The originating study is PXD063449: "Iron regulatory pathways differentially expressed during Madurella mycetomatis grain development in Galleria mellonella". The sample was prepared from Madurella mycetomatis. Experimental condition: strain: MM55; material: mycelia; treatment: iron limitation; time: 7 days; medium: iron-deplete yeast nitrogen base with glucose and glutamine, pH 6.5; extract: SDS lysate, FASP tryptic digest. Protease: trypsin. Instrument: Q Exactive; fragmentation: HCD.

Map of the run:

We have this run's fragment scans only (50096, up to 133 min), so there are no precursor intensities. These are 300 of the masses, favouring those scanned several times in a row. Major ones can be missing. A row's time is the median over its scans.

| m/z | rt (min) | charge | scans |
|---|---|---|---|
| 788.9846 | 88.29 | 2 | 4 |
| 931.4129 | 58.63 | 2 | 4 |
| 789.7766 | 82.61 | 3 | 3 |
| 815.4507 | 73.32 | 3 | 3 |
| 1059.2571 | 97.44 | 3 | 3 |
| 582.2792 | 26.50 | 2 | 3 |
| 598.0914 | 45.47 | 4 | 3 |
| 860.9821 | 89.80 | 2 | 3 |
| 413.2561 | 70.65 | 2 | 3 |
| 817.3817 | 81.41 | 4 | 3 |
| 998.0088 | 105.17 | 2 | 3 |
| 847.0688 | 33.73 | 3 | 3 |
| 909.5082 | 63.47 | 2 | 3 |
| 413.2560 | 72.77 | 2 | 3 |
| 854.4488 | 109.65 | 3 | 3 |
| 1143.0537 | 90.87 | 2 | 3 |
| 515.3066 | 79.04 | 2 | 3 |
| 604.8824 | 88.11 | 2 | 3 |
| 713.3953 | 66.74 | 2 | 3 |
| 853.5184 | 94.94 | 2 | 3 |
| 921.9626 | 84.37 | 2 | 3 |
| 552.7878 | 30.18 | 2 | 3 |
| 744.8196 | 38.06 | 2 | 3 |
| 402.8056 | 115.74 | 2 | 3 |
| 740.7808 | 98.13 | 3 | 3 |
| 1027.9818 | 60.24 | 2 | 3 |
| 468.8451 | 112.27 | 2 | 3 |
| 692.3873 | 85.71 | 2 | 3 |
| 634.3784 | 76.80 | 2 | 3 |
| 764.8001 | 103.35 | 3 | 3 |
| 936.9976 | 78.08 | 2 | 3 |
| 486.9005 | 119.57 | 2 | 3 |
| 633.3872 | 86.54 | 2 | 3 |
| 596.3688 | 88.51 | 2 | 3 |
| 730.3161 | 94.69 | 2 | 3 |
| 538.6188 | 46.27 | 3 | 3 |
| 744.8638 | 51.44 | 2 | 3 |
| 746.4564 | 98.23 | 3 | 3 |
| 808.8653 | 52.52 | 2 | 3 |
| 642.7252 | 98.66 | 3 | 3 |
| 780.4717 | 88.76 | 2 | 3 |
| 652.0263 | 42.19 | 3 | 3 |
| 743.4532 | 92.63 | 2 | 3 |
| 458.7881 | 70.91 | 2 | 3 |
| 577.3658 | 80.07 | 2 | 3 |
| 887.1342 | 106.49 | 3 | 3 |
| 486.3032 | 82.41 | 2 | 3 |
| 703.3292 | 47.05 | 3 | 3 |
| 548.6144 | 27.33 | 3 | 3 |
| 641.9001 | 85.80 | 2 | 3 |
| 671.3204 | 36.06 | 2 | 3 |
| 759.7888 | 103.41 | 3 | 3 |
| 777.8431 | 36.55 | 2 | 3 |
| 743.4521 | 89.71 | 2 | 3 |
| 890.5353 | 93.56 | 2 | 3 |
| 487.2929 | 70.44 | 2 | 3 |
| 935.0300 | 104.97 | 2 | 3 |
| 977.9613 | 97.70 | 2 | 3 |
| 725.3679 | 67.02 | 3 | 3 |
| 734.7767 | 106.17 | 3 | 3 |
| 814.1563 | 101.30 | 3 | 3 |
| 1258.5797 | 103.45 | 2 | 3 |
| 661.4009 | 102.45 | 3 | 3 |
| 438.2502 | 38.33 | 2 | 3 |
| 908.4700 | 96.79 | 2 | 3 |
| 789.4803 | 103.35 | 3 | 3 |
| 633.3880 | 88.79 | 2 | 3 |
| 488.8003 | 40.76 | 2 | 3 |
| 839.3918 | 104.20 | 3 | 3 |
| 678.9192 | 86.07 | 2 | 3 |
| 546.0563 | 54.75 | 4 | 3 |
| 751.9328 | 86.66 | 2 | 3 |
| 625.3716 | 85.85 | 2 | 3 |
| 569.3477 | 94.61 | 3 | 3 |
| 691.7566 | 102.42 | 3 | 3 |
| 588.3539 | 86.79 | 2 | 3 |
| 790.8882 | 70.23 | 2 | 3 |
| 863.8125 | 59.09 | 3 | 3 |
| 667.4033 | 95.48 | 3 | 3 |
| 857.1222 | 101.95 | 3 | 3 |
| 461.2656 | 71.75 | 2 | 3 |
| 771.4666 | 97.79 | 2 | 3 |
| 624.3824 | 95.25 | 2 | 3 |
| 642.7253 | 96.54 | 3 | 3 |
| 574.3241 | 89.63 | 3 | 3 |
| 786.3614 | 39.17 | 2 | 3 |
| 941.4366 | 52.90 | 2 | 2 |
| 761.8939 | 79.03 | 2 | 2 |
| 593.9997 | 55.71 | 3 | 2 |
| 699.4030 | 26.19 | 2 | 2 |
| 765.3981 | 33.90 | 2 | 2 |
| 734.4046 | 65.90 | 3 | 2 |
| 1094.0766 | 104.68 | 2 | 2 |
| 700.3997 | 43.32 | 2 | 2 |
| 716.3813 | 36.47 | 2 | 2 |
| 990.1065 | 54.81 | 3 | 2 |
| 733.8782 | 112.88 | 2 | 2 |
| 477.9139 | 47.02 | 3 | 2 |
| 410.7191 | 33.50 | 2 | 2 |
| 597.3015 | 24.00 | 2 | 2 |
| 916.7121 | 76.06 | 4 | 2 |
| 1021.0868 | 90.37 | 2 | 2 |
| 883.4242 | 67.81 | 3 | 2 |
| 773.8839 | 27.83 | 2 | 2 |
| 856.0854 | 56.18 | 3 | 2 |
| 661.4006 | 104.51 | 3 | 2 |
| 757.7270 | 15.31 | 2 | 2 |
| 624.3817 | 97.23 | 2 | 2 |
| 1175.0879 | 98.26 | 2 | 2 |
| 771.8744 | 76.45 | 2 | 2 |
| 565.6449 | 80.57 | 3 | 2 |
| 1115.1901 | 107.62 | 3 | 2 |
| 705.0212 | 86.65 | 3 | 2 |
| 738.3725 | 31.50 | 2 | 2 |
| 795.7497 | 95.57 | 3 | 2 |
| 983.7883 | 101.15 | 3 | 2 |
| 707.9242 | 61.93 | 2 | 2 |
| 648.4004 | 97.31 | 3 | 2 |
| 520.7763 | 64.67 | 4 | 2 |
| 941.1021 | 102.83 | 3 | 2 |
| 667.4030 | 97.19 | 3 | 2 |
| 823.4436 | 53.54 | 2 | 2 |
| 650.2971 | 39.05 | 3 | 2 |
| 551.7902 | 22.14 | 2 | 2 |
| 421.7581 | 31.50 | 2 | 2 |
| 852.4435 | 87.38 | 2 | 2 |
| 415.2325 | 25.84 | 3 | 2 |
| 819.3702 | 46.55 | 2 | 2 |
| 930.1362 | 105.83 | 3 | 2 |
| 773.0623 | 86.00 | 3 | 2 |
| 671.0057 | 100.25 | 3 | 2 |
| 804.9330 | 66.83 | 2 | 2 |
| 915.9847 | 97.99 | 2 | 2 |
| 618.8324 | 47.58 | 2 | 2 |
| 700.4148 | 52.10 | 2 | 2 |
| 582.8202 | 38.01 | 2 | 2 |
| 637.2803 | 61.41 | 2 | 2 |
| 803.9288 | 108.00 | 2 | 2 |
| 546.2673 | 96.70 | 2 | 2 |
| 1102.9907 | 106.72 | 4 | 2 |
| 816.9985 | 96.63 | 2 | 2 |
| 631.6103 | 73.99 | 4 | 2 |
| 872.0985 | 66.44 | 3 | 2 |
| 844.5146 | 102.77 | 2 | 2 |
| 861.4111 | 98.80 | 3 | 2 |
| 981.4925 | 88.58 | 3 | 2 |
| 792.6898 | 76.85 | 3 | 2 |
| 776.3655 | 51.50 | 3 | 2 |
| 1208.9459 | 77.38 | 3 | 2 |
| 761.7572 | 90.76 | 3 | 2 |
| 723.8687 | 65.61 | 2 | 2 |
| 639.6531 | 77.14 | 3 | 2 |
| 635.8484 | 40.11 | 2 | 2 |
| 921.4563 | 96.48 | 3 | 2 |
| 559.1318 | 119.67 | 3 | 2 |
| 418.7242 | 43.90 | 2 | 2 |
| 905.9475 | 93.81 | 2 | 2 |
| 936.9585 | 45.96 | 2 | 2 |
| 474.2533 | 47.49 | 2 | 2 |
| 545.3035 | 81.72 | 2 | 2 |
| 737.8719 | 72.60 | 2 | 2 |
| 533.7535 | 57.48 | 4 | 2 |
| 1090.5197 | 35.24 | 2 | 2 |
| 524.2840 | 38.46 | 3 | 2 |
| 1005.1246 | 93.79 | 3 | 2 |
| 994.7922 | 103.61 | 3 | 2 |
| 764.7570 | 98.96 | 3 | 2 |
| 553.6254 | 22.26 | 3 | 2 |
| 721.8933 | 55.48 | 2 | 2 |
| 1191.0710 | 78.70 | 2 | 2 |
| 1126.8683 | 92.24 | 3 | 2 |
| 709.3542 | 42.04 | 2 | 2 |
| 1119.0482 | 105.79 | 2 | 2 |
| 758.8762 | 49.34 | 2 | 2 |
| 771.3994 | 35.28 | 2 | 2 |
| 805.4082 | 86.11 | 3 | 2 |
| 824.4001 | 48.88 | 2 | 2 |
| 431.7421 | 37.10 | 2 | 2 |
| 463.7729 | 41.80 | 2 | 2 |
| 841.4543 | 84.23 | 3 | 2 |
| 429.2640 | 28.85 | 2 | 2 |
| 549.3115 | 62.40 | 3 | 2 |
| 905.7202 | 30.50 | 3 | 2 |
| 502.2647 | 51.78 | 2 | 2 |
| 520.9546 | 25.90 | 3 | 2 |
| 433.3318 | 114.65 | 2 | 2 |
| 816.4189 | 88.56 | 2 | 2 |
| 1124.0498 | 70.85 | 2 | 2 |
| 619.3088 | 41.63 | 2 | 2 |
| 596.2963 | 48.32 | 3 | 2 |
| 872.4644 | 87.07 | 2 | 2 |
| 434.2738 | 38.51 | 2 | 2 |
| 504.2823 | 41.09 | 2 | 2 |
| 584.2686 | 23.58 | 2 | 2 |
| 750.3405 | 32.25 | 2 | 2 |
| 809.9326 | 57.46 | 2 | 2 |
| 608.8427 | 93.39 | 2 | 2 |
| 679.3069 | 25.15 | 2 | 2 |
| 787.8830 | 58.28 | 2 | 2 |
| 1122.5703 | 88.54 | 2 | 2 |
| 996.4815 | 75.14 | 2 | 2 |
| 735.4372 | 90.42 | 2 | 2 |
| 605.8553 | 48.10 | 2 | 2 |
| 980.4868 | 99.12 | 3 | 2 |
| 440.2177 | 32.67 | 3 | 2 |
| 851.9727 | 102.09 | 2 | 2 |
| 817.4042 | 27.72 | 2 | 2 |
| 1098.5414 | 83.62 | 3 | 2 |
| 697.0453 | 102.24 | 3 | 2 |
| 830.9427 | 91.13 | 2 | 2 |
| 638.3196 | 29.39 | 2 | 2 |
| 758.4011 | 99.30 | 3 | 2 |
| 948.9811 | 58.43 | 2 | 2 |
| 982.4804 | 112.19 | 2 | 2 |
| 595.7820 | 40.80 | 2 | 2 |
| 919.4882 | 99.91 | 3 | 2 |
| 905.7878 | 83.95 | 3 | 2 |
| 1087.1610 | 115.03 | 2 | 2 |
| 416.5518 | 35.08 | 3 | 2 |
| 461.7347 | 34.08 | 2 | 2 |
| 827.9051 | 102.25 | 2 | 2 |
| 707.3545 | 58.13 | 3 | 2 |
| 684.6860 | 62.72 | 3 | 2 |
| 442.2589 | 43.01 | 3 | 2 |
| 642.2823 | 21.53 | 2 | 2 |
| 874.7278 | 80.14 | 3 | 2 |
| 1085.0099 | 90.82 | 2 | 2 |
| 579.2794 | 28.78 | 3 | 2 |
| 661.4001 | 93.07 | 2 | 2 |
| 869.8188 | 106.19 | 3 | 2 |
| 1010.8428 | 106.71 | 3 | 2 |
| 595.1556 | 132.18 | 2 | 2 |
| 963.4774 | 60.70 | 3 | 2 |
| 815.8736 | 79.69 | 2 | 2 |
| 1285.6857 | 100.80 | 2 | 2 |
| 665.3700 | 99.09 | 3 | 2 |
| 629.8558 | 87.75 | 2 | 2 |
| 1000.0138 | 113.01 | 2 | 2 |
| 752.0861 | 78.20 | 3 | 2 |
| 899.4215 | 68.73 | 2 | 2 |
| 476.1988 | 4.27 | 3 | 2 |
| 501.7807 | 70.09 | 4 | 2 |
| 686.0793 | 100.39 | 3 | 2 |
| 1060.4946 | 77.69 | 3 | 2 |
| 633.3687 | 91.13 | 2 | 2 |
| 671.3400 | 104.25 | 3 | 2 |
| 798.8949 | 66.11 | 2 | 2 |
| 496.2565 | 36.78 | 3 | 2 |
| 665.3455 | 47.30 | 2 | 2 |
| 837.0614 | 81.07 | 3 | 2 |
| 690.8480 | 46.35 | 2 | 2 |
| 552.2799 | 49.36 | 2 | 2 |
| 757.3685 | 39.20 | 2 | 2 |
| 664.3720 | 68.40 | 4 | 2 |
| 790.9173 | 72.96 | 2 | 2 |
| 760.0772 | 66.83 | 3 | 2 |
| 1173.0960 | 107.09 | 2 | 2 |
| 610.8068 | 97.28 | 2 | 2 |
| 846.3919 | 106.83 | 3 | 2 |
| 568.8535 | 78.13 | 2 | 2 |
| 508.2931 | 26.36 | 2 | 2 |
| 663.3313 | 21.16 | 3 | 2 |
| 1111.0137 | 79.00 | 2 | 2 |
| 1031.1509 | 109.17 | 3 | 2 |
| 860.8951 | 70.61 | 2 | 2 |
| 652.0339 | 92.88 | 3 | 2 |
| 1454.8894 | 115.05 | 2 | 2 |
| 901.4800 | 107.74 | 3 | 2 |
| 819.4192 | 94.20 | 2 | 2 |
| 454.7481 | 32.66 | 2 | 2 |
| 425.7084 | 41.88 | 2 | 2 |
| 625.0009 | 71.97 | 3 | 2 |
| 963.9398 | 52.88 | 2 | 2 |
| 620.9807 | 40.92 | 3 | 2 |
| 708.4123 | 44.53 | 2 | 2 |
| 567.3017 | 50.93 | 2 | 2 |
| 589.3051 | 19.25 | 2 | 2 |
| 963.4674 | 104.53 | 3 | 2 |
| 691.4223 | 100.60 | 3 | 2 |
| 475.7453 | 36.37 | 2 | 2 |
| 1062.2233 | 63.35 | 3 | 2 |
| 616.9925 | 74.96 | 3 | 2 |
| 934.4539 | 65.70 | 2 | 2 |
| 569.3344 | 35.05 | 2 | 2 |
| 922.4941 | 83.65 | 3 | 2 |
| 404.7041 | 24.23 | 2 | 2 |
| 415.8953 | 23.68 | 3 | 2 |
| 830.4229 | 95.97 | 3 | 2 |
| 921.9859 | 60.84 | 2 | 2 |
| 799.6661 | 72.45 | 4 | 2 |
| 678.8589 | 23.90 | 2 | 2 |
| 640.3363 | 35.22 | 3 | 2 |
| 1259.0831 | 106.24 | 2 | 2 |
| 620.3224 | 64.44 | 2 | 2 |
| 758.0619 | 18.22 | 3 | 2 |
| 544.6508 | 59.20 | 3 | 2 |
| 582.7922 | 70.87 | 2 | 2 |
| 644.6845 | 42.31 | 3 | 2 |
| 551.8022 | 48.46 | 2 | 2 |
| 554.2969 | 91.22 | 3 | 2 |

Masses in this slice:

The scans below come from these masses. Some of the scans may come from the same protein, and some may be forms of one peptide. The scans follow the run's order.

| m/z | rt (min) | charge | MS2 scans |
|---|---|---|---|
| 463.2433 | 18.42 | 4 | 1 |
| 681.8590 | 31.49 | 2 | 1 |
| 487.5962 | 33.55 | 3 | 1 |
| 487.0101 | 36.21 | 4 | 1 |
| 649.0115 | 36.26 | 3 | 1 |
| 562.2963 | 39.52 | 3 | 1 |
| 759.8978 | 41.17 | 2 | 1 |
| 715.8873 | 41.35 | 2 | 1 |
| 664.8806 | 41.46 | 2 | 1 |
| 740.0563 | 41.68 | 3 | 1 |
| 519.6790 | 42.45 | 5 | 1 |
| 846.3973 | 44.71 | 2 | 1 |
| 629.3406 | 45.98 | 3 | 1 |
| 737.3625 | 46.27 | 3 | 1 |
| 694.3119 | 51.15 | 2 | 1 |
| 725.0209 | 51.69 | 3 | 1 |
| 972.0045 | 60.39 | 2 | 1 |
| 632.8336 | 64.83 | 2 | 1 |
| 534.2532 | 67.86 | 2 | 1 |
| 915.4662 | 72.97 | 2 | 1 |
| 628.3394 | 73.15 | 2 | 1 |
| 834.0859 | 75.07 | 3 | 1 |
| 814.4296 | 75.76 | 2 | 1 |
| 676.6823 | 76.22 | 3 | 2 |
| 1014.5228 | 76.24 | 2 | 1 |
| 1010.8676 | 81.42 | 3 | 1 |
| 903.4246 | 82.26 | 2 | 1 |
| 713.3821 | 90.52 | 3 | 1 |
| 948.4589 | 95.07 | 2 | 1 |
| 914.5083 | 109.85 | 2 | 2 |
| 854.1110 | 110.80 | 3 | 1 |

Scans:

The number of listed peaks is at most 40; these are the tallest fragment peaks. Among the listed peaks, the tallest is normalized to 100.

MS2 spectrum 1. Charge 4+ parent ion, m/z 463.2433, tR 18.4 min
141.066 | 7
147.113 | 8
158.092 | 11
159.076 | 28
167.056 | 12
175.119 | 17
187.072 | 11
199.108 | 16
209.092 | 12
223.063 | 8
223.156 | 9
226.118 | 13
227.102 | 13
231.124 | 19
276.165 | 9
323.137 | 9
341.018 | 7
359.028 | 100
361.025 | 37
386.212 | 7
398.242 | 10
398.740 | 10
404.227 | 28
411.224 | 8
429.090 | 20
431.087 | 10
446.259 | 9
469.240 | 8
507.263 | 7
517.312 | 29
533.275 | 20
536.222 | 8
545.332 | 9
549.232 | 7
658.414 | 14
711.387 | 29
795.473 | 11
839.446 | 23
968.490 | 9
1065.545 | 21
Fragment matches:
- y4, 517.312
- y6, 711.387
- a2, 159.076
- y3, 404.227
- y7, 839.446
- y9, 1065.545
- y9++, 533.275
- y1, 175.119
- b2, 187.072
- y1-NH3, 158.092
- y2, 276.165
- y8, 968.490
- int(NKPE), 469.240
- b4-NH3, 411.224
- y3-H2O, 386.212
Possible sequences:
- DALKDNKPEQGHLQTR: 99%

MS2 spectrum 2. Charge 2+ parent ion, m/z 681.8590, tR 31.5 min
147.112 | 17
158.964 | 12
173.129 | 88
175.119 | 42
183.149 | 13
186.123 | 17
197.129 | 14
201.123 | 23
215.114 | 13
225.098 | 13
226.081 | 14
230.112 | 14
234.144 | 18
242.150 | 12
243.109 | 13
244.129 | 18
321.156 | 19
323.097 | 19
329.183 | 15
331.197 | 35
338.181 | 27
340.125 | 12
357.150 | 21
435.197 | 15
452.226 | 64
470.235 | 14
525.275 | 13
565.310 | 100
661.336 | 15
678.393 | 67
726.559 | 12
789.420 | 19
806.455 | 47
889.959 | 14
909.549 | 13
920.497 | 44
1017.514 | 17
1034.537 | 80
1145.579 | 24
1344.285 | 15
Fragment matches:
- y4, 565.310
- a2, 173.129
- y8, 1034.537
- y5, 678.393
- y3, 452.226
- y6, 806.455
- y7, 920.497
- y1, 175.119
- y2, 338.181
- y9-NH3, 1145.579
- b2, 201.123
- int(QNN), 357.150
- y6-NH3, 789.420
- y2-NH3, 321.156
- y8-NH3, 1017.514
- y3-NH3, 435.197
- b3, 329.183
- int(LQNN), 470.235
- int(QN), 243.109
- int(QN-CO), 215.114
- int(LQ), 242.150
Possible sequences:
- SLQNNQIINYR: 99%

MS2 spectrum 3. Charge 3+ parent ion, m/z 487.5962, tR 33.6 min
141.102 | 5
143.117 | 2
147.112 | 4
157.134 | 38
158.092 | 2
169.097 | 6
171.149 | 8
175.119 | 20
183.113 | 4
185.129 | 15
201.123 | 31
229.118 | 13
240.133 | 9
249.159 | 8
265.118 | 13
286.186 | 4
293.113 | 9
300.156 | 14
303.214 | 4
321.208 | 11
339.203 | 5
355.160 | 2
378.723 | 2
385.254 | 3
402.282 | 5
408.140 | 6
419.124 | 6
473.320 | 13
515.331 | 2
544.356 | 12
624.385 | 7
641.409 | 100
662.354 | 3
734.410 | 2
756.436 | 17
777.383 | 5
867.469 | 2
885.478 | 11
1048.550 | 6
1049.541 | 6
Fragment matches:
- y6, 641.409
- a2, 157.134
- int(LD-CO), 201.123
- y1, 175.119
- y7, 756.436
- b2, 185.129
- b3, 300.156
- int(YE-CO), 265.118
- int(LD), 229.118
- y4, 473.320
- y5, 544.356
- y8, 885.478
- y6++, 321.208
- int(PAA), 240.133
- int(YE), 293.113
- y6-NH3, 624.385
- int(YED), 408.140
- y9, 1048.550
- int(PA), 169.097
- int(PA-CO), 141.102
- y3, 402.282
- int(PAAV), 339.203
- y2-NH3, 286.186
- y2, 303.214
- y3-NH3, 385.254
- y8-H2O, 867.469
- int(DPAA), 355.160
- y1-NH3, 158.092
- y7++, 378.723
Possible sequences:
- ALDLYEDPAAVKR: 99%

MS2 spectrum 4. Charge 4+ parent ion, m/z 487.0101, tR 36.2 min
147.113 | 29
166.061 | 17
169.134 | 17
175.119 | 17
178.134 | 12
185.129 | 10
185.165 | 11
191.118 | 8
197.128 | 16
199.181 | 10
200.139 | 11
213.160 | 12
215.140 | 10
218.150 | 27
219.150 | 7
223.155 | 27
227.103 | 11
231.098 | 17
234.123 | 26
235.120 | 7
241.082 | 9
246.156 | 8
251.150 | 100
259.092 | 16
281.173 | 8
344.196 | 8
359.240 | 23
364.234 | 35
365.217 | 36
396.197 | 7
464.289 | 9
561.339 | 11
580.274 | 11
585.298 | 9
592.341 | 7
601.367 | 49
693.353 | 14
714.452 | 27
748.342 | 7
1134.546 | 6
Fragment matches:
- b2, 251.150
- y3, 365.217
- b3, 364.234
- y1, 147.113
- a2, 223.155
- y2, 218.150
- int(ET), 231.098
- int(PV-CO), 169.134
- int(PV), 197.128
- int(IV), 213.160
- int(IV-CO), 185.165
- y5, 561.339
- y2-H2O, 200.139
- int(PE), 227.103
- y4, 464.289
- b10++, 585.298
- y5++, 281.173
- int(PVF), 344.196
- int(HP), 235.120
- y2 isotope, 219.150
- b5, 592.341
Possible sequences:
- LHIVEVDHPETNPVFAK: 99%

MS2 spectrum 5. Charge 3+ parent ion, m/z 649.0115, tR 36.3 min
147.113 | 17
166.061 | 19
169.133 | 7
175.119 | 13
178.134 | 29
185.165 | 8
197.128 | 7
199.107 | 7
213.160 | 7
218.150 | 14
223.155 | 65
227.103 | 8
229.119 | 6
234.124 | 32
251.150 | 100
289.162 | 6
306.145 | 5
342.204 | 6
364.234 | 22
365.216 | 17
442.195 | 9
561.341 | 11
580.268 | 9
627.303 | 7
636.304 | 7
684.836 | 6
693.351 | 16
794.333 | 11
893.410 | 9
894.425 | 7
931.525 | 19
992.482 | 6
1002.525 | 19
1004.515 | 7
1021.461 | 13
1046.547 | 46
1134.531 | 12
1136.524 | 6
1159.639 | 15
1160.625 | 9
The same neutral mass as scan 4, at another charge and at about the same time. Recurring here: that scan's b2, b3, y1, y2, y3 and y5.
Fragment matches:
- b2, 251.150
- a2, 223.155
- b3, 364.234
- y9, 1002.525
- y1, 147.113
- y3, 365.216
- y2, 218.150
- y5, 561.341
- int(PETN), 442.195
- int(PE), 227.103
- int(IV-CO), 185.165
- int(PV-CO), 169.133
- int(PE-CO), 199.107
- int(IV), 213.160
- int(PV), 197.128
- int(VE), 229.119
- int(IVE), 342.204
Possible sequences:
- LHIVEVDHPETNPVFAK: 90%

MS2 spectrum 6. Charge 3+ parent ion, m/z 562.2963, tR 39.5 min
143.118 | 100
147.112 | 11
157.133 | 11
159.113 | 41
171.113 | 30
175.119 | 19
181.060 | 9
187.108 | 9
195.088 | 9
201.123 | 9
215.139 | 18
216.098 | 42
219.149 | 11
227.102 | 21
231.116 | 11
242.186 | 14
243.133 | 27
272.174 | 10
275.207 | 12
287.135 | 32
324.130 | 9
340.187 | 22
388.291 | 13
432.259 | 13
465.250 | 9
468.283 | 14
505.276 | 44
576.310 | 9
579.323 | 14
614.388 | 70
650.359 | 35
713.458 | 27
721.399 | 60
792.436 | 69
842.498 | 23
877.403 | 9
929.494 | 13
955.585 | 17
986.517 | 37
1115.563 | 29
Fragment matches:
- a2, 143.118
- y8, 792.436
- y7, 721.399
- int(SQ), 216.098
- y10, 986.517
- y6, 650.359
- int(SQA), 287.135
- b2, 171.113
- y11, 1115.563
- int(IE), 243.133
- y1, 175.119
- int(IE-CO), 215.139
- y5, 579.323
- y9, 929.494
- y4, 432.259
- int(EGH), 324.130
- int(GH), 195.088
- int(IS), 201.123
- y9++, 465.250
Possible sequences:
- GISQAIEGHAAAFGTVR: 99%

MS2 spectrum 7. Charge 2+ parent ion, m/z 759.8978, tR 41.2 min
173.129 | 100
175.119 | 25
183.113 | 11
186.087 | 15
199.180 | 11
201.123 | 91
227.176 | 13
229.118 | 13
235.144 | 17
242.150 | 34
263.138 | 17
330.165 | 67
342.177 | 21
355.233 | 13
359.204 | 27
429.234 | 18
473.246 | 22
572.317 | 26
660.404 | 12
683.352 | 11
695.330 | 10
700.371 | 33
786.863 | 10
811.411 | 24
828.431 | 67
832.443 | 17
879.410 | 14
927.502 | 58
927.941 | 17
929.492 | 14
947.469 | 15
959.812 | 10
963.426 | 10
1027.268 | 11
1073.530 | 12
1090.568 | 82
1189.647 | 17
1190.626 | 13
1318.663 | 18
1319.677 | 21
Fragment matches:
- a2, 173.129
- b2, 201.123
- y9, 1090.568
- y7, 828.431
- b3, 330.165
- y8, 927.502
- y6, 700.371
- y3, 359.204
- y5, 572.317
- y1, 175.119
- y7-NH3, 811.411
- y4, 473.246
- y11 isotope, 1319.677
- y3-NH3, 342.177
- y11, 1318.663
- b4, 429.234
- y10, 1189.647
- int(VY-CO), 235.144
- int(VY), 263.138
- b8, 947.469
- int(EV), 229.118
- y9-NH3, 1073.530
- b2-H2O, 183.113
- y6-NH3, 683.352
Possible sequences:
- SIEVYVQQVNPSR: 99%

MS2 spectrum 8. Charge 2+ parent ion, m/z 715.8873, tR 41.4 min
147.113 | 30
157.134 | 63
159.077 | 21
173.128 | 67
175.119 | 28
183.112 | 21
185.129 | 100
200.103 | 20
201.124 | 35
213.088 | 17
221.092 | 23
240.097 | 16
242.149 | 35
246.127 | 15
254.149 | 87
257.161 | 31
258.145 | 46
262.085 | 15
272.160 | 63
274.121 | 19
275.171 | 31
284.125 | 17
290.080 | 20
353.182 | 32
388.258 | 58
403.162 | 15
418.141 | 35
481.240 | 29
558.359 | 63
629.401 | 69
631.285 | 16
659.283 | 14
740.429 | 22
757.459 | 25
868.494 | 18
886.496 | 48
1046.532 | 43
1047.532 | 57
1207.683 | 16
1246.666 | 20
Fragment matches:
- b2, 185.129
- b3-H2O, 254.149
- y6, 629.401
- int(SL-CO), 173.128
- y5, 558.359
- b3, 272.160
- a2, 157.134
- y3, 388.258
- y8, 886.496
- y2-NH3, 258.145
- y9, 1046.532
- int(C(cam)EQ), 418.141
- int(SL), 201.124
- int(LQ), 242.149
- y2-H2O, 257.161
- y2, 275.171
- y1, 147.113
- y7, 757.459
- y7-NH3, 740.429
- int(SL-H2O), 183.112
- int(AS), 159.077
- int(C(cam)E), 290.080
- y11, 1246.666
- int(QA), 200.103
- int(LC(cam)), 274.121
- y8-H2O, 868.494
- int(C(cam)E-CO), 262.085
- int(LC(cam)-CO), 246.127
- int(LC(cam)E), 403.162
Possible sequences:
- IASLC(cam)EQAGLLQK: 99%

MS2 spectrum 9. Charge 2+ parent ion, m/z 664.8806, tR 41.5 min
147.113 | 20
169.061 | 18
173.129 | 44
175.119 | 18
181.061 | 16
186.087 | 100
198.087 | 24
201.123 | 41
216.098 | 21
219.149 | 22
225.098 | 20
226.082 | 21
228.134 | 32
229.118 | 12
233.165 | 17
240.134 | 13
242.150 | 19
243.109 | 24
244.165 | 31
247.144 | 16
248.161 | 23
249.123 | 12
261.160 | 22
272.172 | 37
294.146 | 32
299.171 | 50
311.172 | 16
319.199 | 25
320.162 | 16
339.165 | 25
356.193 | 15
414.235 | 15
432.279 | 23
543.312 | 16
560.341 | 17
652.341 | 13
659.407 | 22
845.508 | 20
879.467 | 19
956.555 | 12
Fragment matches:
- y3, 319.199
- b3-NH3, 339.165
- b2, 243.109
- y4, 432.279
- y2, 248.161
- y6, 659.407
- b2-NH3, 226.082
- y8, 845.508
- b2-H2O, 225.098
- y1, 147.113
- b8-H2O, 879.467
- y5, 560.341
- y5-NH3, 543.312
- int(QSVV), 414.235
- b3, 356.193
- b6-H2O, 652.341
Possible sequences:
- QNLQSVVQIATK: 99%

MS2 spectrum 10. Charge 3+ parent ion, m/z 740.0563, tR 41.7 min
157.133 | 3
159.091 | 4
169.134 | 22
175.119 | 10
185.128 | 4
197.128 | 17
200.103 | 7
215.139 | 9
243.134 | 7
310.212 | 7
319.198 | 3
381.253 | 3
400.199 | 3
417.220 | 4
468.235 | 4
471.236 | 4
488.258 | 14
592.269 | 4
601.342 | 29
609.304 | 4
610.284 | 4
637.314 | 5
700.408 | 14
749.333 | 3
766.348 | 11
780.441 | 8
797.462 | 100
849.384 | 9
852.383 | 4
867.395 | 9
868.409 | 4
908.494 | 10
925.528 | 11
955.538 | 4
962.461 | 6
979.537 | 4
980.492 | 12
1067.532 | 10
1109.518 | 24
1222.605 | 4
Fragment matches:
- y7, 797.462
- y5, 601.342
- b10, 1109.518
- int(PV-CO), 169.134
- int(PV), 197.128
- y6, 700.408
- y4, 488.258
- y8, 925.528
- b7, 766.348
- y8-NH3, 908.494
- y1, 175.119
- b8-H2O, 849.384
- b8, 867.395
- int(TI), 215.139
- y7-NH3, 780.441
- int(AQ), 200.103
- int(IE), 243.134
- int(PVL), 310.212
- b9-H2O, 962.461
- y4-NH3, 471.236
- y3, 417.220
- int(LA), 185.128
- b11, 1222.605
- y9-NH3, 979.537
- int(LA-CO), 157.133
Possible sequences:
- GSLNQHETIELAQPVLAQNR: 99%

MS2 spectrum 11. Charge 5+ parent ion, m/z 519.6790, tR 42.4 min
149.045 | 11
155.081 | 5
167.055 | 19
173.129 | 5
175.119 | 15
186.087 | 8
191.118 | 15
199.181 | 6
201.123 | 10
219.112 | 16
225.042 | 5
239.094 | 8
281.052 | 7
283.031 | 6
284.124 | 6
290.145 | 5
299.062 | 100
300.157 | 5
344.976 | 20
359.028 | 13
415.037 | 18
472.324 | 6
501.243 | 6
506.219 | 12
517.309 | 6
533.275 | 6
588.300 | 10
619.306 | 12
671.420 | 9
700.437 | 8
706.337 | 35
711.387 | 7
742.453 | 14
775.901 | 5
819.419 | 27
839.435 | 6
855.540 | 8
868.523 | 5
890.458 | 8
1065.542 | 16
Relative to scan 1, the neutral mass is about 744.41 Da heavier. Recurring here: scan 1's y1, y4, y6, y9 and y9++.
Fragment matches:
- y9, 1065.542
- y1, 175.119
- y6, 711.387
- y4, 517.309
- y9++, 533.275
- b3-NH3, 284.124
- b5-H2O, 501.243
- y13++, 775.901
Possible sequences:
- QATAFLLDALKDNKPEQGHLQTR: 90%

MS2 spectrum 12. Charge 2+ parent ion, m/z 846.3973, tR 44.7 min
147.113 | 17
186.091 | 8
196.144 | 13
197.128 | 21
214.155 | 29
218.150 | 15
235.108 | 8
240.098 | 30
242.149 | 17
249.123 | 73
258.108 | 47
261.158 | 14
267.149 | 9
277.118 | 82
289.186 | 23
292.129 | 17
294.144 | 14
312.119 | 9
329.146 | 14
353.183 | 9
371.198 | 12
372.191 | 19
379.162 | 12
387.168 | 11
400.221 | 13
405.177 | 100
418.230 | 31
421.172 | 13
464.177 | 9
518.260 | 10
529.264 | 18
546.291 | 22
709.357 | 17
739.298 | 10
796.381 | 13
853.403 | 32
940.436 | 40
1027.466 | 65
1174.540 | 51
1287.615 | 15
Fragment matches:
- b3, 405.177
- b2, 277.118
- a2, 249.123
- y10, 1027.466
- y11, 1174.540
- int(EQ), 258.108
- y9, 940.436
- y8, 853.403
- y4, 418.230
- int(EQ-H2O), 240.098
- int(QL-CO), 214.155
- y3, 289.186
- y5, 546.291
- y5-NH3, 529.264
- int(YQ), 292.129
- int(QL), 242.149
- y1, 147.113
- y6, 709.357
- y2, 218.150
- y12, 1287.615
- int(LF), 261.158
- int(QEA), 329.146
- int(YQE), 421.172
- y4-H2O, 400.221
- y7, 796.381
- int(SYQ), 379.162
- b3-H2O, 387.168
- b4, 518.260
- int(FS), 235.108
Possible sequences:
- FEQLFSSGSYQEAAK: 99%

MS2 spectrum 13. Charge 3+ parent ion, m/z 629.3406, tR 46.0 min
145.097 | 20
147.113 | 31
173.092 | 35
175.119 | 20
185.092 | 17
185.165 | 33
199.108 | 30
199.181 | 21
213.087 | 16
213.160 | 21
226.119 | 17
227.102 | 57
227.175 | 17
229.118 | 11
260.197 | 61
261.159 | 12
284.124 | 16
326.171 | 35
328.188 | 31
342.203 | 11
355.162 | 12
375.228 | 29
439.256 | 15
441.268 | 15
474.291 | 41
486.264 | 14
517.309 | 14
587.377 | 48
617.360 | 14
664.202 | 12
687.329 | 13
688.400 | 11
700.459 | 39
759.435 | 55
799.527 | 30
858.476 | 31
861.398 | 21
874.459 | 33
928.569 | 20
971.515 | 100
Fragment matches:
- y2, 260.197
- b2-NH3, 227.102
- y5, 587.377
- y4, 474.291
- y6, 700.459
- int(PEV), 326.171
- int(IVD), 328.188
- y1, 147.113
- y7, 799.527
- y3, 375.228
- b8, 861.398
- y8, 928.569
- b2-H2O, 226.119
- int(LIVD), 441.268
- int(PEVL), 439.256
- b6, 687.329
- int(EVL), 342.203
Possible sequences:
- DKKDEASSPEVLIVDLK: 99%

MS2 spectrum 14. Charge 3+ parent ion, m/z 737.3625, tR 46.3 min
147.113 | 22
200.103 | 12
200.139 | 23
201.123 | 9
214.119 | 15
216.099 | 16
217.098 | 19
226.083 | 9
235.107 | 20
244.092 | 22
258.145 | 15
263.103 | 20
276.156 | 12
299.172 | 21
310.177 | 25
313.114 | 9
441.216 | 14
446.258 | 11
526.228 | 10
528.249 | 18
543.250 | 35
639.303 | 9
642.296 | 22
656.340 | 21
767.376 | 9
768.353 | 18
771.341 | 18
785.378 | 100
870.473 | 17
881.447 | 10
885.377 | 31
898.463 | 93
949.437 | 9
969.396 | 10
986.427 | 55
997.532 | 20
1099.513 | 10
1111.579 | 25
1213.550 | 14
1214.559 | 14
Fragment matches:
- b7, 785.378
- b8, 898.463
- y8, 986.427
- b5, 543.250
- y7, 885.377
- y2, 310.177
- b10, 1111.579
- y1, 147.113
- y5, 642.296
- int(NE), 244.092
- b6, 656.340
- b9, 997.532
- b7-NH3, 768.353
- y6, 771.341
- y4, 528.249
- a8, 870.473
- int(TN), 216.099
- int(VN), 214.119
- y10 isotope, 1214.559
- y3, 441.216
- y10, 1213.550
- b5-NH3, 526.228
- y8-NH3, 969.396
- b8-NH3, 881.447
- y9, 1099.513
- b7-H2O, 767.376
- b6-NH3, 639.303
- int(NE-H2O), 226.083
Possible sequences:
- KGQNDLELVNITNENSMYK: 99%

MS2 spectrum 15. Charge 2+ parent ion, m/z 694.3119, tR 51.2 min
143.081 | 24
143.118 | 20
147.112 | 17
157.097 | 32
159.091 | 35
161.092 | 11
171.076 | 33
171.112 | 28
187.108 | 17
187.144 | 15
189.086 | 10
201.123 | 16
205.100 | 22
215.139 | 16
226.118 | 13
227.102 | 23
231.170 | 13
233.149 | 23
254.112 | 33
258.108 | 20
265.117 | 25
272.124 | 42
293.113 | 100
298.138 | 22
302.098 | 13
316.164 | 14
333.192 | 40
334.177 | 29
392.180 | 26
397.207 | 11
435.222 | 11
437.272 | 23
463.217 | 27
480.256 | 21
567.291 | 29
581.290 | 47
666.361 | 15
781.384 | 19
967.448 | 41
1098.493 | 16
Fragment matches:
- b3-H2O, 272.124
- y8, 967.448
- y2, 333.192
- Imm-W, 159.091
- b2-H2O, 171.076
- int(VSF), 334.177
- y4, 567.291
- y3, 480.256
- y6, 781.384
- y1, 147.112
- y9, 1098.493
- y5, 666.361
- y2-NH3, 316.164
- int(GED), 302.098
- a2, 161.092
- b2, 189.086
Possible sequences:
- STTMGEDVSFWK: 99%

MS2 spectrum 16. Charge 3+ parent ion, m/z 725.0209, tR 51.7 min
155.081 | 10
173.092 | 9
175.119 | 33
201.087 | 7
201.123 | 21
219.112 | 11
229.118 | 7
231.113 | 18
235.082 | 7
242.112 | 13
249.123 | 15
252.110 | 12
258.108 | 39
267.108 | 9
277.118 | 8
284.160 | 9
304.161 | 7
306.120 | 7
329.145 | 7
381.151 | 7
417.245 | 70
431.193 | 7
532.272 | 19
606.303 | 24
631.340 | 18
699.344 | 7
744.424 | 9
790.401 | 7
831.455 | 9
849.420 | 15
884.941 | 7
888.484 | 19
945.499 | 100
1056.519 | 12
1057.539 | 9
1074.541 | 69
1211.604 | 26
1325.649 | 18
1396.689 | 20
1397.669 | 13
Fragment matches:
- y9, 945.499
- y3, 417.245
- y10, 1074.541
- b3, 258.108
- y1, 175.119
- y11, 1211.604
- y11++, 606.303
- int(SL), 201.123
- y13, 1396.689
- y8, 888.484
- y4, 532.272
- y12, 1325.649
- y5, 631.340
- int(EF-CO), 249.123
- y16++, 849.420
- int(NH), 252.110
- int(FA), 219.112
- int(AT-H2O), 155.081
- y6, 744.424
- y7, 831.455
- int(HE), 267.108
- int(AT), 173.092
- int(EF), 277.118
- int(DL), 229.118
- y17++, 884.941
- int(NHE), 381.151
- y2, 304.161
- int(AE), 201.087
Possible sequences:
- GAEFATSLANHEGGSLVDLER: 99%

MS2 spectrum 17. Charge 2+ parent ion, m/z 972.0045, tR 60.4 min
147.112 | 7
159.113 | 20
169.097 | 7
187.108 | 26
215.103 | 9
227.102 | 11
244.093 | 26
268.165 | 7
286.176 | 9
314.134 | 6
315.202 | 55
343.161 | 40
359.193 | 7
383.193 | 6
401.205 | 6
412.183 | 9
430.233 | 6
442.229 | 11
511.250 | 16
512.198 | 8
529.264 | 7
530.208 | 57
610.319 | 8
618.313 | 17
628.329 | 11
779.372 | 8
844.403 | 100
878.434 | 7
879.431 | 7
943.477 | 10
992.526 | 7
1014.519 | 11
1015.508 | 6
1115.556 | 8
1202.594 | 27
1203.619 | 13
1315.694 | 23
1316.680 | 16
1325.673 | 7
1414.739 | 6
Fragment matches:
- y8, 844.403
- int(PESTD), 530.208
- y3, 315.202
- int(VDQ), 343.161
- y12, 1202.594
- int(DQ), 244.093
- b2, 187.108
- y13, 1315.694
- a2, 159.113
- y6, 618.313
- b5-H2O, 511.250
- y10, 1014.519
- int(PE), 227.102
- int(VVDQ), 442.229
- b6, 628.329
- y9, 943.477
- b3, 286.176
- int(VD), 215.103
- b6-H2O, 610.319
- y11, 1115.556
- b3-H2O, 268.165
- b13, 1325.673
- b2-H2O, 169.097
- b5, 529.264
- int(STAV), 359.193
- y1, 147.112
- b4, 401.205
- y4, 430.233
- int(PES), 314.134
- y14, 1414.739
- b4-H2O, 383.193
Possible sequences:
- SVVDQVISTAVPESTDPAK: 99%

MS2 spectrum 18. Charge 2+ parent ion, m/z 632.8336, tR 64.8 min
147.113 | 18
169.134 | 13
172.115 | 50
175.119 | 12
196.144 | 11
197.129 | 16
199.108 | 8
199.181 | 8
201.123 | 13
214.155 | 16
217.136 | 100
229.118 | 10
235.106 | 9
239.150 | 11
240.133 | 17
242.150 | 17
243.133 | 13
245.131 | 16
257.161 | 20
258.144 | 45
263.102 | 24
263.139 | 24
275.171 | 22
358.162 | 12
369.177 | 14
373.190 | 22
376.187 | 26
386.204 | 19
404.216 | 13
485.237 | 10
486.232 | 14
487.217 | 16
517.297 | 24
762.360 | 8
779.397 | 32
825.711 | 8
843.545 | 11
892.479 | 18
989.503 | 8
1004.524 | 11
Fragment matches:
- a2, 217.136
- y2-NH3, 258.144
- y6, 779.397
- int(IFD), 376.187
- y4, 517.297
- int(FD), 263.102
- b3, 373.190
- y2, 275.171
- y2-H2O, 257.161
- y3-H2O, 386.204
- y7, 892.479
- y1, 147.113
- int(LQ), 242.150
- int(LQ-CO), 214.155
- b2, 245.131
- int(LE), 243.133
- y3, 404.216
- int(DL-CO), 201.123
- int(DLE), 358.162
- int(DL), 229.118
- int(FD-CO), 235.106
- y6-NH3, 762.360
Possible sequences:
- MLQIFDLEQK: 99%

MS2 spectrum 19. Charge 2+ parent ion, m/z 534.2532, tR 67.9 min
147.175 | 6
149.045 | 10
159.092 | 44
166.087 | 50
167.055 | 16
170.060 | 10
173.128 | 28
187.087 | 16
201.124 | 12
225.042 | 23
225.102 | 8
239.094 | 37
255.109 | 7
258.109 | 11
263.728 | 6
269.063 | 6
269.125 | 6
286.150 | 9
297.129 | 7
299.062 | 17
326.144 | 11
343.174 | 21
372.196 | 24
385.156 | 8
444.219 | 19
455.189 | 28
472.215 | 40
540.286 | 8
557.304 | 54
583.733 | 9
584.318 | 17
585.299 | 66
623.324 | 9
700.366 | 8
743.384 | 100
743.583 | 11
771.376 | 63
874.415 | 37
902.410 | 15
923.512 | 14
Fragment matches:
- a6, 743.384
- b5, 585.299
- b6, 771.376
- a5, 557.304
- y1, 166.087
- Imm-W, 159.092
- b4, 472.215
- b4-NH3, 455.189
- b3, 343.174
- a4, 444.219
- b7, 902.410
- b3-NH3, 326.144
- y2, 297.129
Possible sequences:
- ADRELWMF: 99%

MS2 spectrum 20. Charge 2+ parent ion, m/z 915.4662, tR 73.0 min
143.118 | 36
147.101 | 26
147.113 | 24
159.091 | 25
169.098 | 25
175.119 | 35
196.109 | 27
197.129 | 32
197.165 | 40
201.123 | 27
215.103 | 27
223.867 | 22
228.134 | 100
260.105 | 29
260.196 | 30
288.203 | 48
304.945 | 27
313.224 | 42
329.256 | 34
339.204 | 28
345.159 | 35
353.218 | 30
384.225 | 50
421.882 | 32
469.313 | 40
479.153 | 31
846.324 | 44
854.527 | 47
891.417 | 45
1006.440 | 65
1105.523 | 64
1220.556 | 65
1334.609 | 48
Fragment matches:
- int(IGG), 228.134
- y8, 1006.440
- y10, 1220.556
- y9, 1105.523
- b5, 384.225
- y7, 891.417
- y4-H2O, 469.313
- y2, 260.196
- y1, 147.113
Possible sequences:
- GVIGGLLDVDC(cam)DENIIK: 90%

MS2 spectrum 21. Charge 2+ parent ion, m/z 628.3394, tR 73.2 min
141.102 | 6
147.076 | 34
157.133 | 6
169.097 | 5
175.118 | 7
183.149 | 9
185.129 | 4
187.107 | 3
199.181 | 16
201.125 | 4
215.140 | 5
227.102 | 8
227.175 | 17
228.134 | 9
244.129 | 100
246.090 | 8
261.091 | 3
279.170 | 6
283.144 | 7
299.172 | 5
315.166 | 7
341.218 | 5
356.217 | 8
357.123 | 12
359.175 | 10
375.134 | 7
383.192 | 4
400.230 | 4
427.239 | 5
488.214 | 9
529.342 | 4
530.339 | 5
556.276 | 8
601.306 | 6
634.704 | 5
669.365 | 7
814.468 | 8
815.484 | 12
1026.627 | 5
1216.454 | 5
Fragment matches:
- y2, 244.129
- y1, 147.076
- b2, 227.175
- a2, 199.181
- int(EMN-H2O), 357.123
- int(MNL), 359.175
- int(LEMN), 488.214
- int(NL), 228.134
- y2-NH3, 227.102
- int(MN), 246.090
- b3, 356.217
- y3, 315.166
- int(EMN), 375.134
- int(AP-CO), 141.102
- b5, 601.306
- int(NLI), 341.218
- int(INA), 299.172
- int(AP), 169.097
- int(EM), 261.091
Possible sequences:
- LLEMNLINAPQ: 99%

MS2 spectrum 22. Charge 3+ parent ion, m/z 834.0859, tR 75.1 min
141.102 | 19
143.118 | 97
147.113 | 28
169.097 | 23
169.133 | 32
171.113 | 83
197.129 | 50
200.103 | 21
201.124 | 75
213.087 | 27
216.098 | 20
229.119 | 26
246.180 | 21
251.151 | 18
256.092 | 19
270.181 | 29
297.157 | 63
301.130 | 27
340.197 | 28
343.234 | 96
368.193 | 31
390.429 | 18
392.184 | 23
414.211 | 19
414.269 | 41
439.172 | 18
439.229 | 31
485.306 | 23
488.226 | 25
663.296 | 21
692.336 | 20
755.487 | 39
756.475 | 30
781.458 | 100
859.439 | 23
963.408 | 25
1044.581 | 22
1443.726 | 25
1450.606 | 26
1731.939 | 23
Fragment matches:
- y8, 781.458
- a2, 143.118
- y3, 343.234
- b2, 171.113
- int(PAQ), 297.157
- y4, 414.269
- int(PAQAA), 439.229
- int(PAQA), 368.193
- b3, 270.181
- y1, 147.113
- y13, 1443.726
- y5, 485.306
- y2, 246.180
- int(IYH), 414.211
- int(HWD), 439.172
Possible sequences:
- GLVTDSAIYHWDVFDPAQAAPVK: 90%

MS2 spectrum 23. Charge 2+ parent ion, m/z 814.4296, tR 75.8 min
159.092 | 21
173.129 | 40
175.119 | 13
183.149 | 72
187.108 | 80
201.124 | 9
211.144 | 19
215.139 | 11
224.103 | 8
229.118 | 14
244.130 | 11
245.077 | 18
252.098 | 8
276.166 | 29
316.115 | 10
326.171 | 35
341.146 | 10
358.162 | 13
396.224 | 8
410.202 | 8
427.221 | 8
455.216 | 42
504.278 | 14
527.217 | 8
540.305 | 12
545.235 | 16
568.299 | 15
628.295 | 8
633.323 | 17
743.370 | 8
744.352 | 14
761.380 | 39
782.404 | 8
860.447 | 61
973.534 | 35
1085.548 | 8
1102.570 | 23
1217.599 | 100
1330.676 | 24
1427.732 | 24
Fragment matches:
- y10, 1217.599
- int(IP-CO), 183.149
- y7, 860.447
- int(PIDE), 455.216
- a2, 173.129
- y6, 761.380
- y8, 973.534
- int(PID), 326.171
- y2, 276.166
- y11, 1330.676
- y12, 1427.732
- y9, 1102.570
- int(IP), 211.144
- int(DE), 245.077
- y5, 633.323
- int(PIDEL), 568.299
- int(ID), 229.118
- y6-NH3, 744.352
- y4, 504.278
- int(IDE), 358.162
- y1, 175.119
- b2, 201.124
- y6-H2O, 743.370
- y9-NH3, 1085.548
Possible sequences:
- SIPIDELVQEVETR: 99%

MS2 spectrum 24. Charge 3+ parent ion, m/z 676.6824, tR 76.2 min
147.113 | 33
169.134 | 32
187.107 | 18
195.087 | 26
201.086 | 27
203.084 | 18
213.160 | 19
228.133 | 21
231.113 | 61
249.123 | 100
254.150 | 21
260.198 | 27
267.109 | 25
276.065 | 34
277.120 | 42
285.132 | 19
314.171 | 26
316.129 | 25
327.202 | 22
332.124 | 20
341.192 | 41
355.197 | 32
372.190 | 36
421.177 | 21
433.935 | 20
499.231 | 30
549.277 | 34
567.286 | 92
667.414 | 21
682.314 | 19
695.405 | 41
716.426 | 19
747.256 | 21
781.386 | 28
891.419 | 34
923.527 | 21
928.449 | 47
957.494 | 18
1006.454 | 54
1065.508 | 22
Relative to scan 20, this peptide measures about 198.11 Da heavier. Shared peaks include that scan's y1, y2, y7 and y8.
Fragment matches:
- y8, 1006.454
- b8, 695.405
- y7, 891.419
- y1, 147.113
- b4, 355.197
- y2, 260.198
- a4, 327.202
- a3, 228.133
- b10, 923.527
- a8, 667.414
- int(PGV), 254.150
Possible sequences:
- TPGVIGGLLDVDC(cam)DENIIK: 90%

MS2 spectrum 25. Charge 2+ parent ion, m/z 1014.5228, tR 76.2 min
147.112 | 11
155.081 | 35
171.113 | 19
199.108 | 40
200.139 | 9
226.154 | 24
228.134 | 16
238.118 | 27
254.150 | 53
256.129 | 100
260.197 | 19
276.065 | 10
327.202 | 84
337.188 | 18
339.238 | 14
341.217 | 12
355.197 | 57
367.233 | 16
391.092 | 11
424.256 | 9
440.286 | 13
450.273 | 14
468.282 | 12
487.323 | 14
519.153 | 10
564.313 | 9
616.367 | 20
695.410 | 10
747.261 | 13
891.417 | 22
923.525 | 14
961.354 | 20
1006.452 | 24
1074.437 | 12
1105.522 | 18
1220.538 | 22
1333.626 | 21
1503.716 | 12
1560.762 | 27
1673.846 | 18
Same neutral mass as scan 24, in a different charge state and at about the same time. The peaks in common include that scan's b4, b8, b10, y1, y2, y7 and y8.
Fragment matches:
- b3, 256.129
- a4, 327.202
- b4, 355.197
- int(PGV), 254.150
- b2, 199.108
- int(PG), 155.081
- y14, 1560.762
- b3-H2O, 238.118
- y8, 1006.452
- y7, 891.417
- y10, 1220.538
- y11, 1333.626
- y5, 616.367
- y2, 260.197
- a2, 171.113
- y9, 1105.522
- b4-H2O, 337.188
- y15, 1673.846
- a3, 228.134
- int(PGVI), 367.233
- b5-H2O, 450.273
- y4, 487.323
- b10, 923.525
- a5, 440.286
- y13, 1503.716
- b5, 468.282
- int(NII), 341.217
- int(DC(cam)D), 391.092
- y1, 147.112
- b8, 695.410
- int(DC(cam)), 276.065
- int(C(cam)DEN), 519.153
- int(PGVIG), 424.256
- b7-H2O, 564.313
Possible sequences:
- TPGVIGGLLDVDC(cam)DENIIK: 99%

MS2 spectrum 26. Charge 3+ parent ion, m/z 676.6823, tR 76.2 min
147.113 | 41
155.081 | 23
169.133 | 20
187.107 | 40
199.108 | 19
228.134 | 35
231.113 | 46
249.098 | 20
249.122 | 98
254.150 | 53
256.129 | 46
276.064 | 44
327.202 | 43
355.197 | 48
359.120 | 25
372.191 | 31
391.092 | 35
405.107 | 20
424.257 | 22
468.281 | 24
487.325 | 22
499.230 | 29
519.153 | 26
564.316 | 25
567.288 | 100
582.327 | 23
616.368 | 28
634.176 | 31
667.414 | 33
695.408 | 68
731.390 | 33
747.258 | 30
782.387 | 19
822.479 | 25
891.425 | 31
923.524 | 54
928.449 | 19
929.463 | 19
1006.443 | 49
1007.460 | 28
The same precursor as scan 24 and at about the same time. Recurring here: scan 24's b4, b8, b10, y1, y7 and y8.
Fragment matches:
- b8, 695.408
- b10, 923.524
- int(PGV), 254.150
- y8, 1006.443
- b4, 355.197
- b3, 256.129
- a4, 327.202
- y1, 147.113
- a3, 228.134
- int(DC(cam)D), 391.092
- a8, 667.414
- y6, 731.390
- y7, 891.425
- y5, 616.368
- int(C(cam)DEN), 519.153
- b7-H2O, 564.316
- int(DEN), 359.120
- b5, 468.281
- b7, 582.327
- y4, 487.325
- int(PGVIG), 424.257
- int(C(cam)DE), 405.107
- b2, 199.108
Possible sequences:
- TPGVIGGLLDVDC(cam)DENIIK: 99%

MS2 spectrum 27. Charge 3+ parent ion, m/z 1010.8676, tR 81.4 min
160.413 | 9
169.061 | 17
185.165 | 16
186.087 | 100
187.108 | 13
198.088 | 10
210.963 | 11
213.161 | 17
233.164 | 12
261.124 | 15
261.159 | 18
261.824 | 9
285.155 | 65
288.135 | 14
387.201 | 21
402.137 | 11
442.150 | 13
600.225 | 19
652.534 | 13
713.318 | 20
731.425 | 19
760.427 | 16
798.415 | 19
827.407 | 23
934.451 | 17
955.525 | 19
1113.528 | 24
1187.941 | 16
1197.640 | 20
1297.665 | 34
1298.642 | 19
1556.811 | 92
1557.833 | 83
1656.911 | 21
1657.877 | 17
Fragment matches:
- b2, 186.087
- y14, 1556.811
- b3, 285.155
- y11, 1197.640
- y7, 731.425
- y9, 955.525
- b2-NH3, 169.061
Possible sequences:
- GQVLFVSADENTIVPYVLESHGTELALK selected as M+1: 60%

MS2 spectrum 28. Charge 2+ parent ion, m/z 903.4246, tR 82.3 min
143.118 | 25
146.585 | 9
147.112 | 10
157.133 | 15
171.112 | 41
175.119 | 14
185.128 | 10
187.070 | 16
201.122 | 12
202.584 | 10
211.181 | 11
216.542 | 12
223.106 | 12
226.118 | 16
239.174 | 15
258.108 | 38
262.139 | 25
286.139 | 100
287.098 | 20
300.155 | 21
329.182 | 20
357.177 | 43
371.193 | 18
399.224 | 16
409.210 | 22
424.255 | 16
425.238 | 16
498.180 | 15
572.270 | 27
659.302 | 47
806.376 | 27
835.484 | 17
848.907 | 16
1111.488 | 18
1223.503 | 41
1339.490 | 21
Fragment matches:
- b3, 286.139
- y5, 659.302
- b4, 357.177
- y10, 1223.503
- b2, 171.112
- int(ADA), 258.108
- y6, 806.376
- y4, 572.270
- a2, 143.118
- y2, 262.139
- y3, 409.210
- int(DAI), 300.155
- int(GND), 287.098
- a4, 329.182
- int(ADAI), 371.193
- int(AD), 187.070
- int(AI-CO), 157.133
- int(AI), 185.128
- y1, 147.112
Possible sequences:
- VADAILGNDMFSYFDK: 99%

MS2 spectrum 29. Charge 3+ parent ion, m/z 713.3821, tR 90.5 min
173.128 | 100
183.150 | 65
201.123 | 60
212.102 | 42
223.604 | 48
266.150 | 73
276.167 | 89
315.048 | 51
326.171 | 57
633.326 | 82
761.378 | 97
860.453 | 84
Relative to scan 23, the neutral mass is about 510.28 Da heavier. The peaks in common include scan 23's y2, y5, y6 and y7.
Fragment matches:
- a2, 173.128
- y6, 761.378
- y2, 276.167
- y7, 860.453
- y5, 633.326
- b2, 201.123
- int(PID), 326.171
- int(NP), 212.102
Possible sequences:
- TVNPVSIPIDELVQEVETR: 90%

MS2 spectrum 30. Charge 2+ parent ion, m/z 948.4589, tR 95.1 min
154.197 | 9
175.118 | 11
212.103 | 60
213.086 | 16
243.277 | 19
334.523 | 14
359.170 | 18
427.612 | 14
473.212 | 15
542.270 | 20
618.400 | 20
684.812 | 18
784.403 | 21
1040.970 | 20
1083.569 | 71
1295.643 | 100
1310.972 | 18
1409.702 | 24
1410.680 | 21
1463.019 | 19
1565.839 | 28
Fragment matches:
- y10, 1295.643
- y8, 1083.569
- int(PN), 212.103
- y11, 1409.702
- y6, 784.403
- y4, 542.270
- int(PNF), 359.170
- int(PD), 213.086
- int(PNFN), 473.212
- y1, 175.118
Possible sequences:
- GAPNFNPDWLIEYFGR: 90%

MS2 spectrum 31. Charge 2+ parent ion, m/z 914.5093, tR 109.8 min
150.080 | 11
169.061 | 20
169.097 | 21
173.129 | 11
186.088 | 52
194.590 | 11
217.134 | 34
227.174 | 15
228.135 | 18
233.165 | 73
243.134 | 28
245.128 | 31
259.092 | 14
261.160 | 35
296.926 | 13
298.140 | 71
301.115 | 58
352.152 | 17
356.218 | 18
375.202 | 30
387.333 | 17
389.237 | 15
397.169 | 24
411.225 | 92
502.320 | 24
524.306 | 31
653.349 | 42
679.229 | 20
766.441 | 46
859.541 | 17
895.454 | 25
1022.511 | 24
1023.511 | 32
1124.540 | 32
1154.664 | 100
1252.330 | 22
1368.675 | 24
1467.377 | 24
Fragment matches:
- y10, 1154.664
- int(LPAE), 411.225
- a2, 233.165
- int(PAE), 298.140
- int(NAD), 301.115
- int(PAELIE), 653.349
- b2, 261.160
- int(PAELI), 524.306
- b3, 375.202
- y4, 502.320
- int(ELI), 356.218
- y3, 389.237
Possible sequences:
- FLNADLPAELIELLEK: 85%

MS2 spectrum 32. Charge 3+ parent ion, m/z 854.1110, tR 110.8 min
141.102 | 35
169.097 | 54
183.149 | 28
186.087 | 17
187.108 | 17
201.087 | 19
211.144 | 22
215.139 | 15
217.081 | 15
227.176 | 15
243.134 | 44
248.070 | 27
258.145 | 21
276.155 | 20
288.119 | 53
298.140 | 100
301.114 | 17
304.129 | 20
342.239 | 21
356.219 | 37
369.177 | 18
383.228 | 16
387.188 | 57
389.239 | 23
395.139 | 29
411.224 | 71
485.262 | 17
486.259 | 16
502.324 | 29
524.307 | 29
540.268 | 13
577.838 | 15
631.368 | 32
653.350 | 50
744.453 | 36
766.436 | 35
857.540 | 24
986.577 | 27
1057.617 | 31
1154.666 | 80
Against scan 31, this peptide measures about 732.31 Da heavier. Shared peaks include that scan's y3, y4 and y10.
Fragment matches:
- b3-H2O, 298.140
- y10, 1154.666
- int(LPAE), 411.224
- b4, 387.188
- b2-H2O, 169.097
- int(SEA), 288.119
- int(PAELIE), 653.350
- int(EL), 243.134
- int(ELI), 356.219
- y6, 744.453
- y5, 631.368
- y9, 1057.617
- y4, 502.324
- int(SC(cam)F), 395.139
- int(PAELI), 524.307
- int(LP-CO), 183.149
- y8, 986.577
- int(SC(cam)), 248.070
- y7, 857.540
- y3, 389.239
- int(LP), 211.144
- y2-H2O, 258.145
- y2, 276.155
- int(EA), 201.087
- b4-H2O, 369.177
- b2, 187.108
- int(ELIE), 485.262
- int(NA), 186.087
- int(NAD), 301.114
- b5, 486.259
- y10++, 577.838
- int(LI), 227.176
- int(EL-CO), 215.139
- int(SE), 217.081
Possible sequences:
- VSEAVSC(cam)FLNADLPAELIELLEK: 99%

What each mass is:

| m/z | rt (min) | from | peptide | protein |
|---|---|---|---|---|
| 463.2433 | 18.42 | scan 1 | DALKDNKPEQGHLQTR | Clathrin heavy chain (A0A175WAT4) |
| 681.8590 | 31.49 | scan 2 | SLQNNQIINYR | Clathrin heavy chain (A0A175WAT4) |
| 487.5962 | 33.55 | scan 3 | ALDLYEDPAAVKR | Clathrin heavy chain (A0A175WAT4) |
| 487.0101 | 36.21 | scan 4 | LHIVEVDHPETNPVFAK | Clathrin heavy chain (A0A175WAT4) |
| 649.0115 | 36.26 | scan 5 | LHIVEVDHPETNPVFAK | Clathrin heavy chain (A0A175WAT4) |
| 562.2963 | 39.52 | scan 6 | GISQAIEGHAAAFGTVR | Clathrin heavy chain (A0A175WAT4) |
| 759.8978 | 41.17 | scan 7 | SIEVYVQQVNPSR | Clathrin heavy chain (A0A175WAT4) |
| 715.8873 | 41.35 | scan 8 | IASLC(cam)EQAGLLQK | Clathrin heavy chain (A0A175WAT4) |
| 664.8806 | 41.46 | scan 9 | QNLQSVVQIATK | Clathrin heavy chain (A0A175WAT4) |
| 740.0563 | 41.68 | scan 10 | GSLNQHETIELAQPVLAQNR | Clathrin heavy chain (A0A175WAT4) |
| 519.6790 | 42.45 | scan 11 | QATAFLLDALKDNKPEQGHLQTR | Clathrin heavy chain (A0A175WAT4) |
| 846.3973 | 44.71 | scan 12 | FEQLFSSGSYQEAAK | Clathrin heavy chain (A0A175WAT4) |
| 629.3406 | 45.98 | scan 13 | DKKDEASSPEVLIVDLK | Clathrin heavy chain (A0A175WAT4) |
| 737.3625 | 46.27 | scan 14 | KGQNDLELVNITNENSMYK | Clathrin heavy chain (A0A175WAT4) |
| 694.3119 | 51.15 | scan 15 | STTMGEDVSFWK | Clathrin heavy chain (A0A175WAT4) |
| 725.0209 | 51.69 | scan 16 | GAEFATSLANHEGGSLVDLER | Clathrin heavy chain (A0A175WAT4) |
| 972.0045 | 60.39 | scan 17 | SVVDQVISTAVPESTDPAK | Clathrin heavy chain (A0A175WAT4) |
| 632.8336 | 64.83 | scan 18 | MLQIFDLEQK | Clathrin heavy chain (A0A175WAT4) |
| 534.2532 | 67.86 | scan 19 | ADRELWMF | Clathrin heavy chain (A0A175WAT4) |
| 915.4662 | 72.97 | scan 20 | GVIGGLLDVDC(cam)DENIIK | Clathrin heavy chain (A0A175WAT4) |
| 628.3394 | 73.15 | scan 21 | LLEMNLINAPQ | Clathrin heavy chain (A0A175WAT4) |
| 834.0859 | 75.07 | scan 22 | GLVTDSAIYHWDVFDPAQAAPVK | Clathrin heavy chain (A0A175WAT4) |
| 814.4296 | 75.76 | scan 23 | SIPIDELVQEVETR | Clathrin heavy chain (A0A175WAT4) |
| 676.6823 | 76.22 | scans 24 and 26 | TPGVIGGLLDVDC(cam)DENIIK | Clathrin heavy chain (A0A175WAT4) |
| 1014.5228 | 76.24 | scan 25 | TPGVIGGLLDVDC(cam)DENIIK | Clathrin heavy chain (A0A175WAT4) |
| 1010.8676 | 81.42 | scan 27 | GQVLFVSADENTIVPYVLESHGTELALK selected as M+1 (uncertain) | Clathrin heavy chain (A0A175WAT4), if the peptide is right |
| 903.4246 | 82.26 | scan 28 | VADAILGNDMFSYFDK | Clathrin heavy chain (A0A175WAT4) |
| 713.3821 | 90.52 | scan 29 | TVNPVSIPIDELVQEVETR | Clathrin heavy chain (A0A175WAT4) |
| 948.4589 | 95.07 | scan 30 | GAPNFNPDWLIEYFGR | Clathrin heavy chain (A0A175WAT4) |
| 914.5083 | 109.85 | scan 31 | FLNADLPAELIELLEK | Clathrin heavy chain (A0A175WAT4) |
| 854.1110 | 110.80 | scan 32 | VSEAVSC(cam)FLNADLPAELIELLEK | Clathrin heavy chain (A0A175WAT4) |

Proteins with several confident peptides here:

- Scans 1, 2, 3, 4, 5, 6, 7, 8, 9, 10, 11, 12, 13, 14, 15, 16, 17, 18, 19, 20, 21, 22, 23, 24, 25, 26, 28, 29, 30, 31 and 32: 28 peptides of Clathrin heavy chain (MMYC01_202947, A0A175WAT4). These scans cover residues 42-58, 90-99, 104-115, 123-145, 152-162, 194-210, 233-249, 371-385, 428-447, 532-552, 565-614, 617-642, 649-664, 684-695, 806-837, 842-860, 931-949, 959-966 and 977-1018 of its 1680 residues. Scan 27 may belong here too.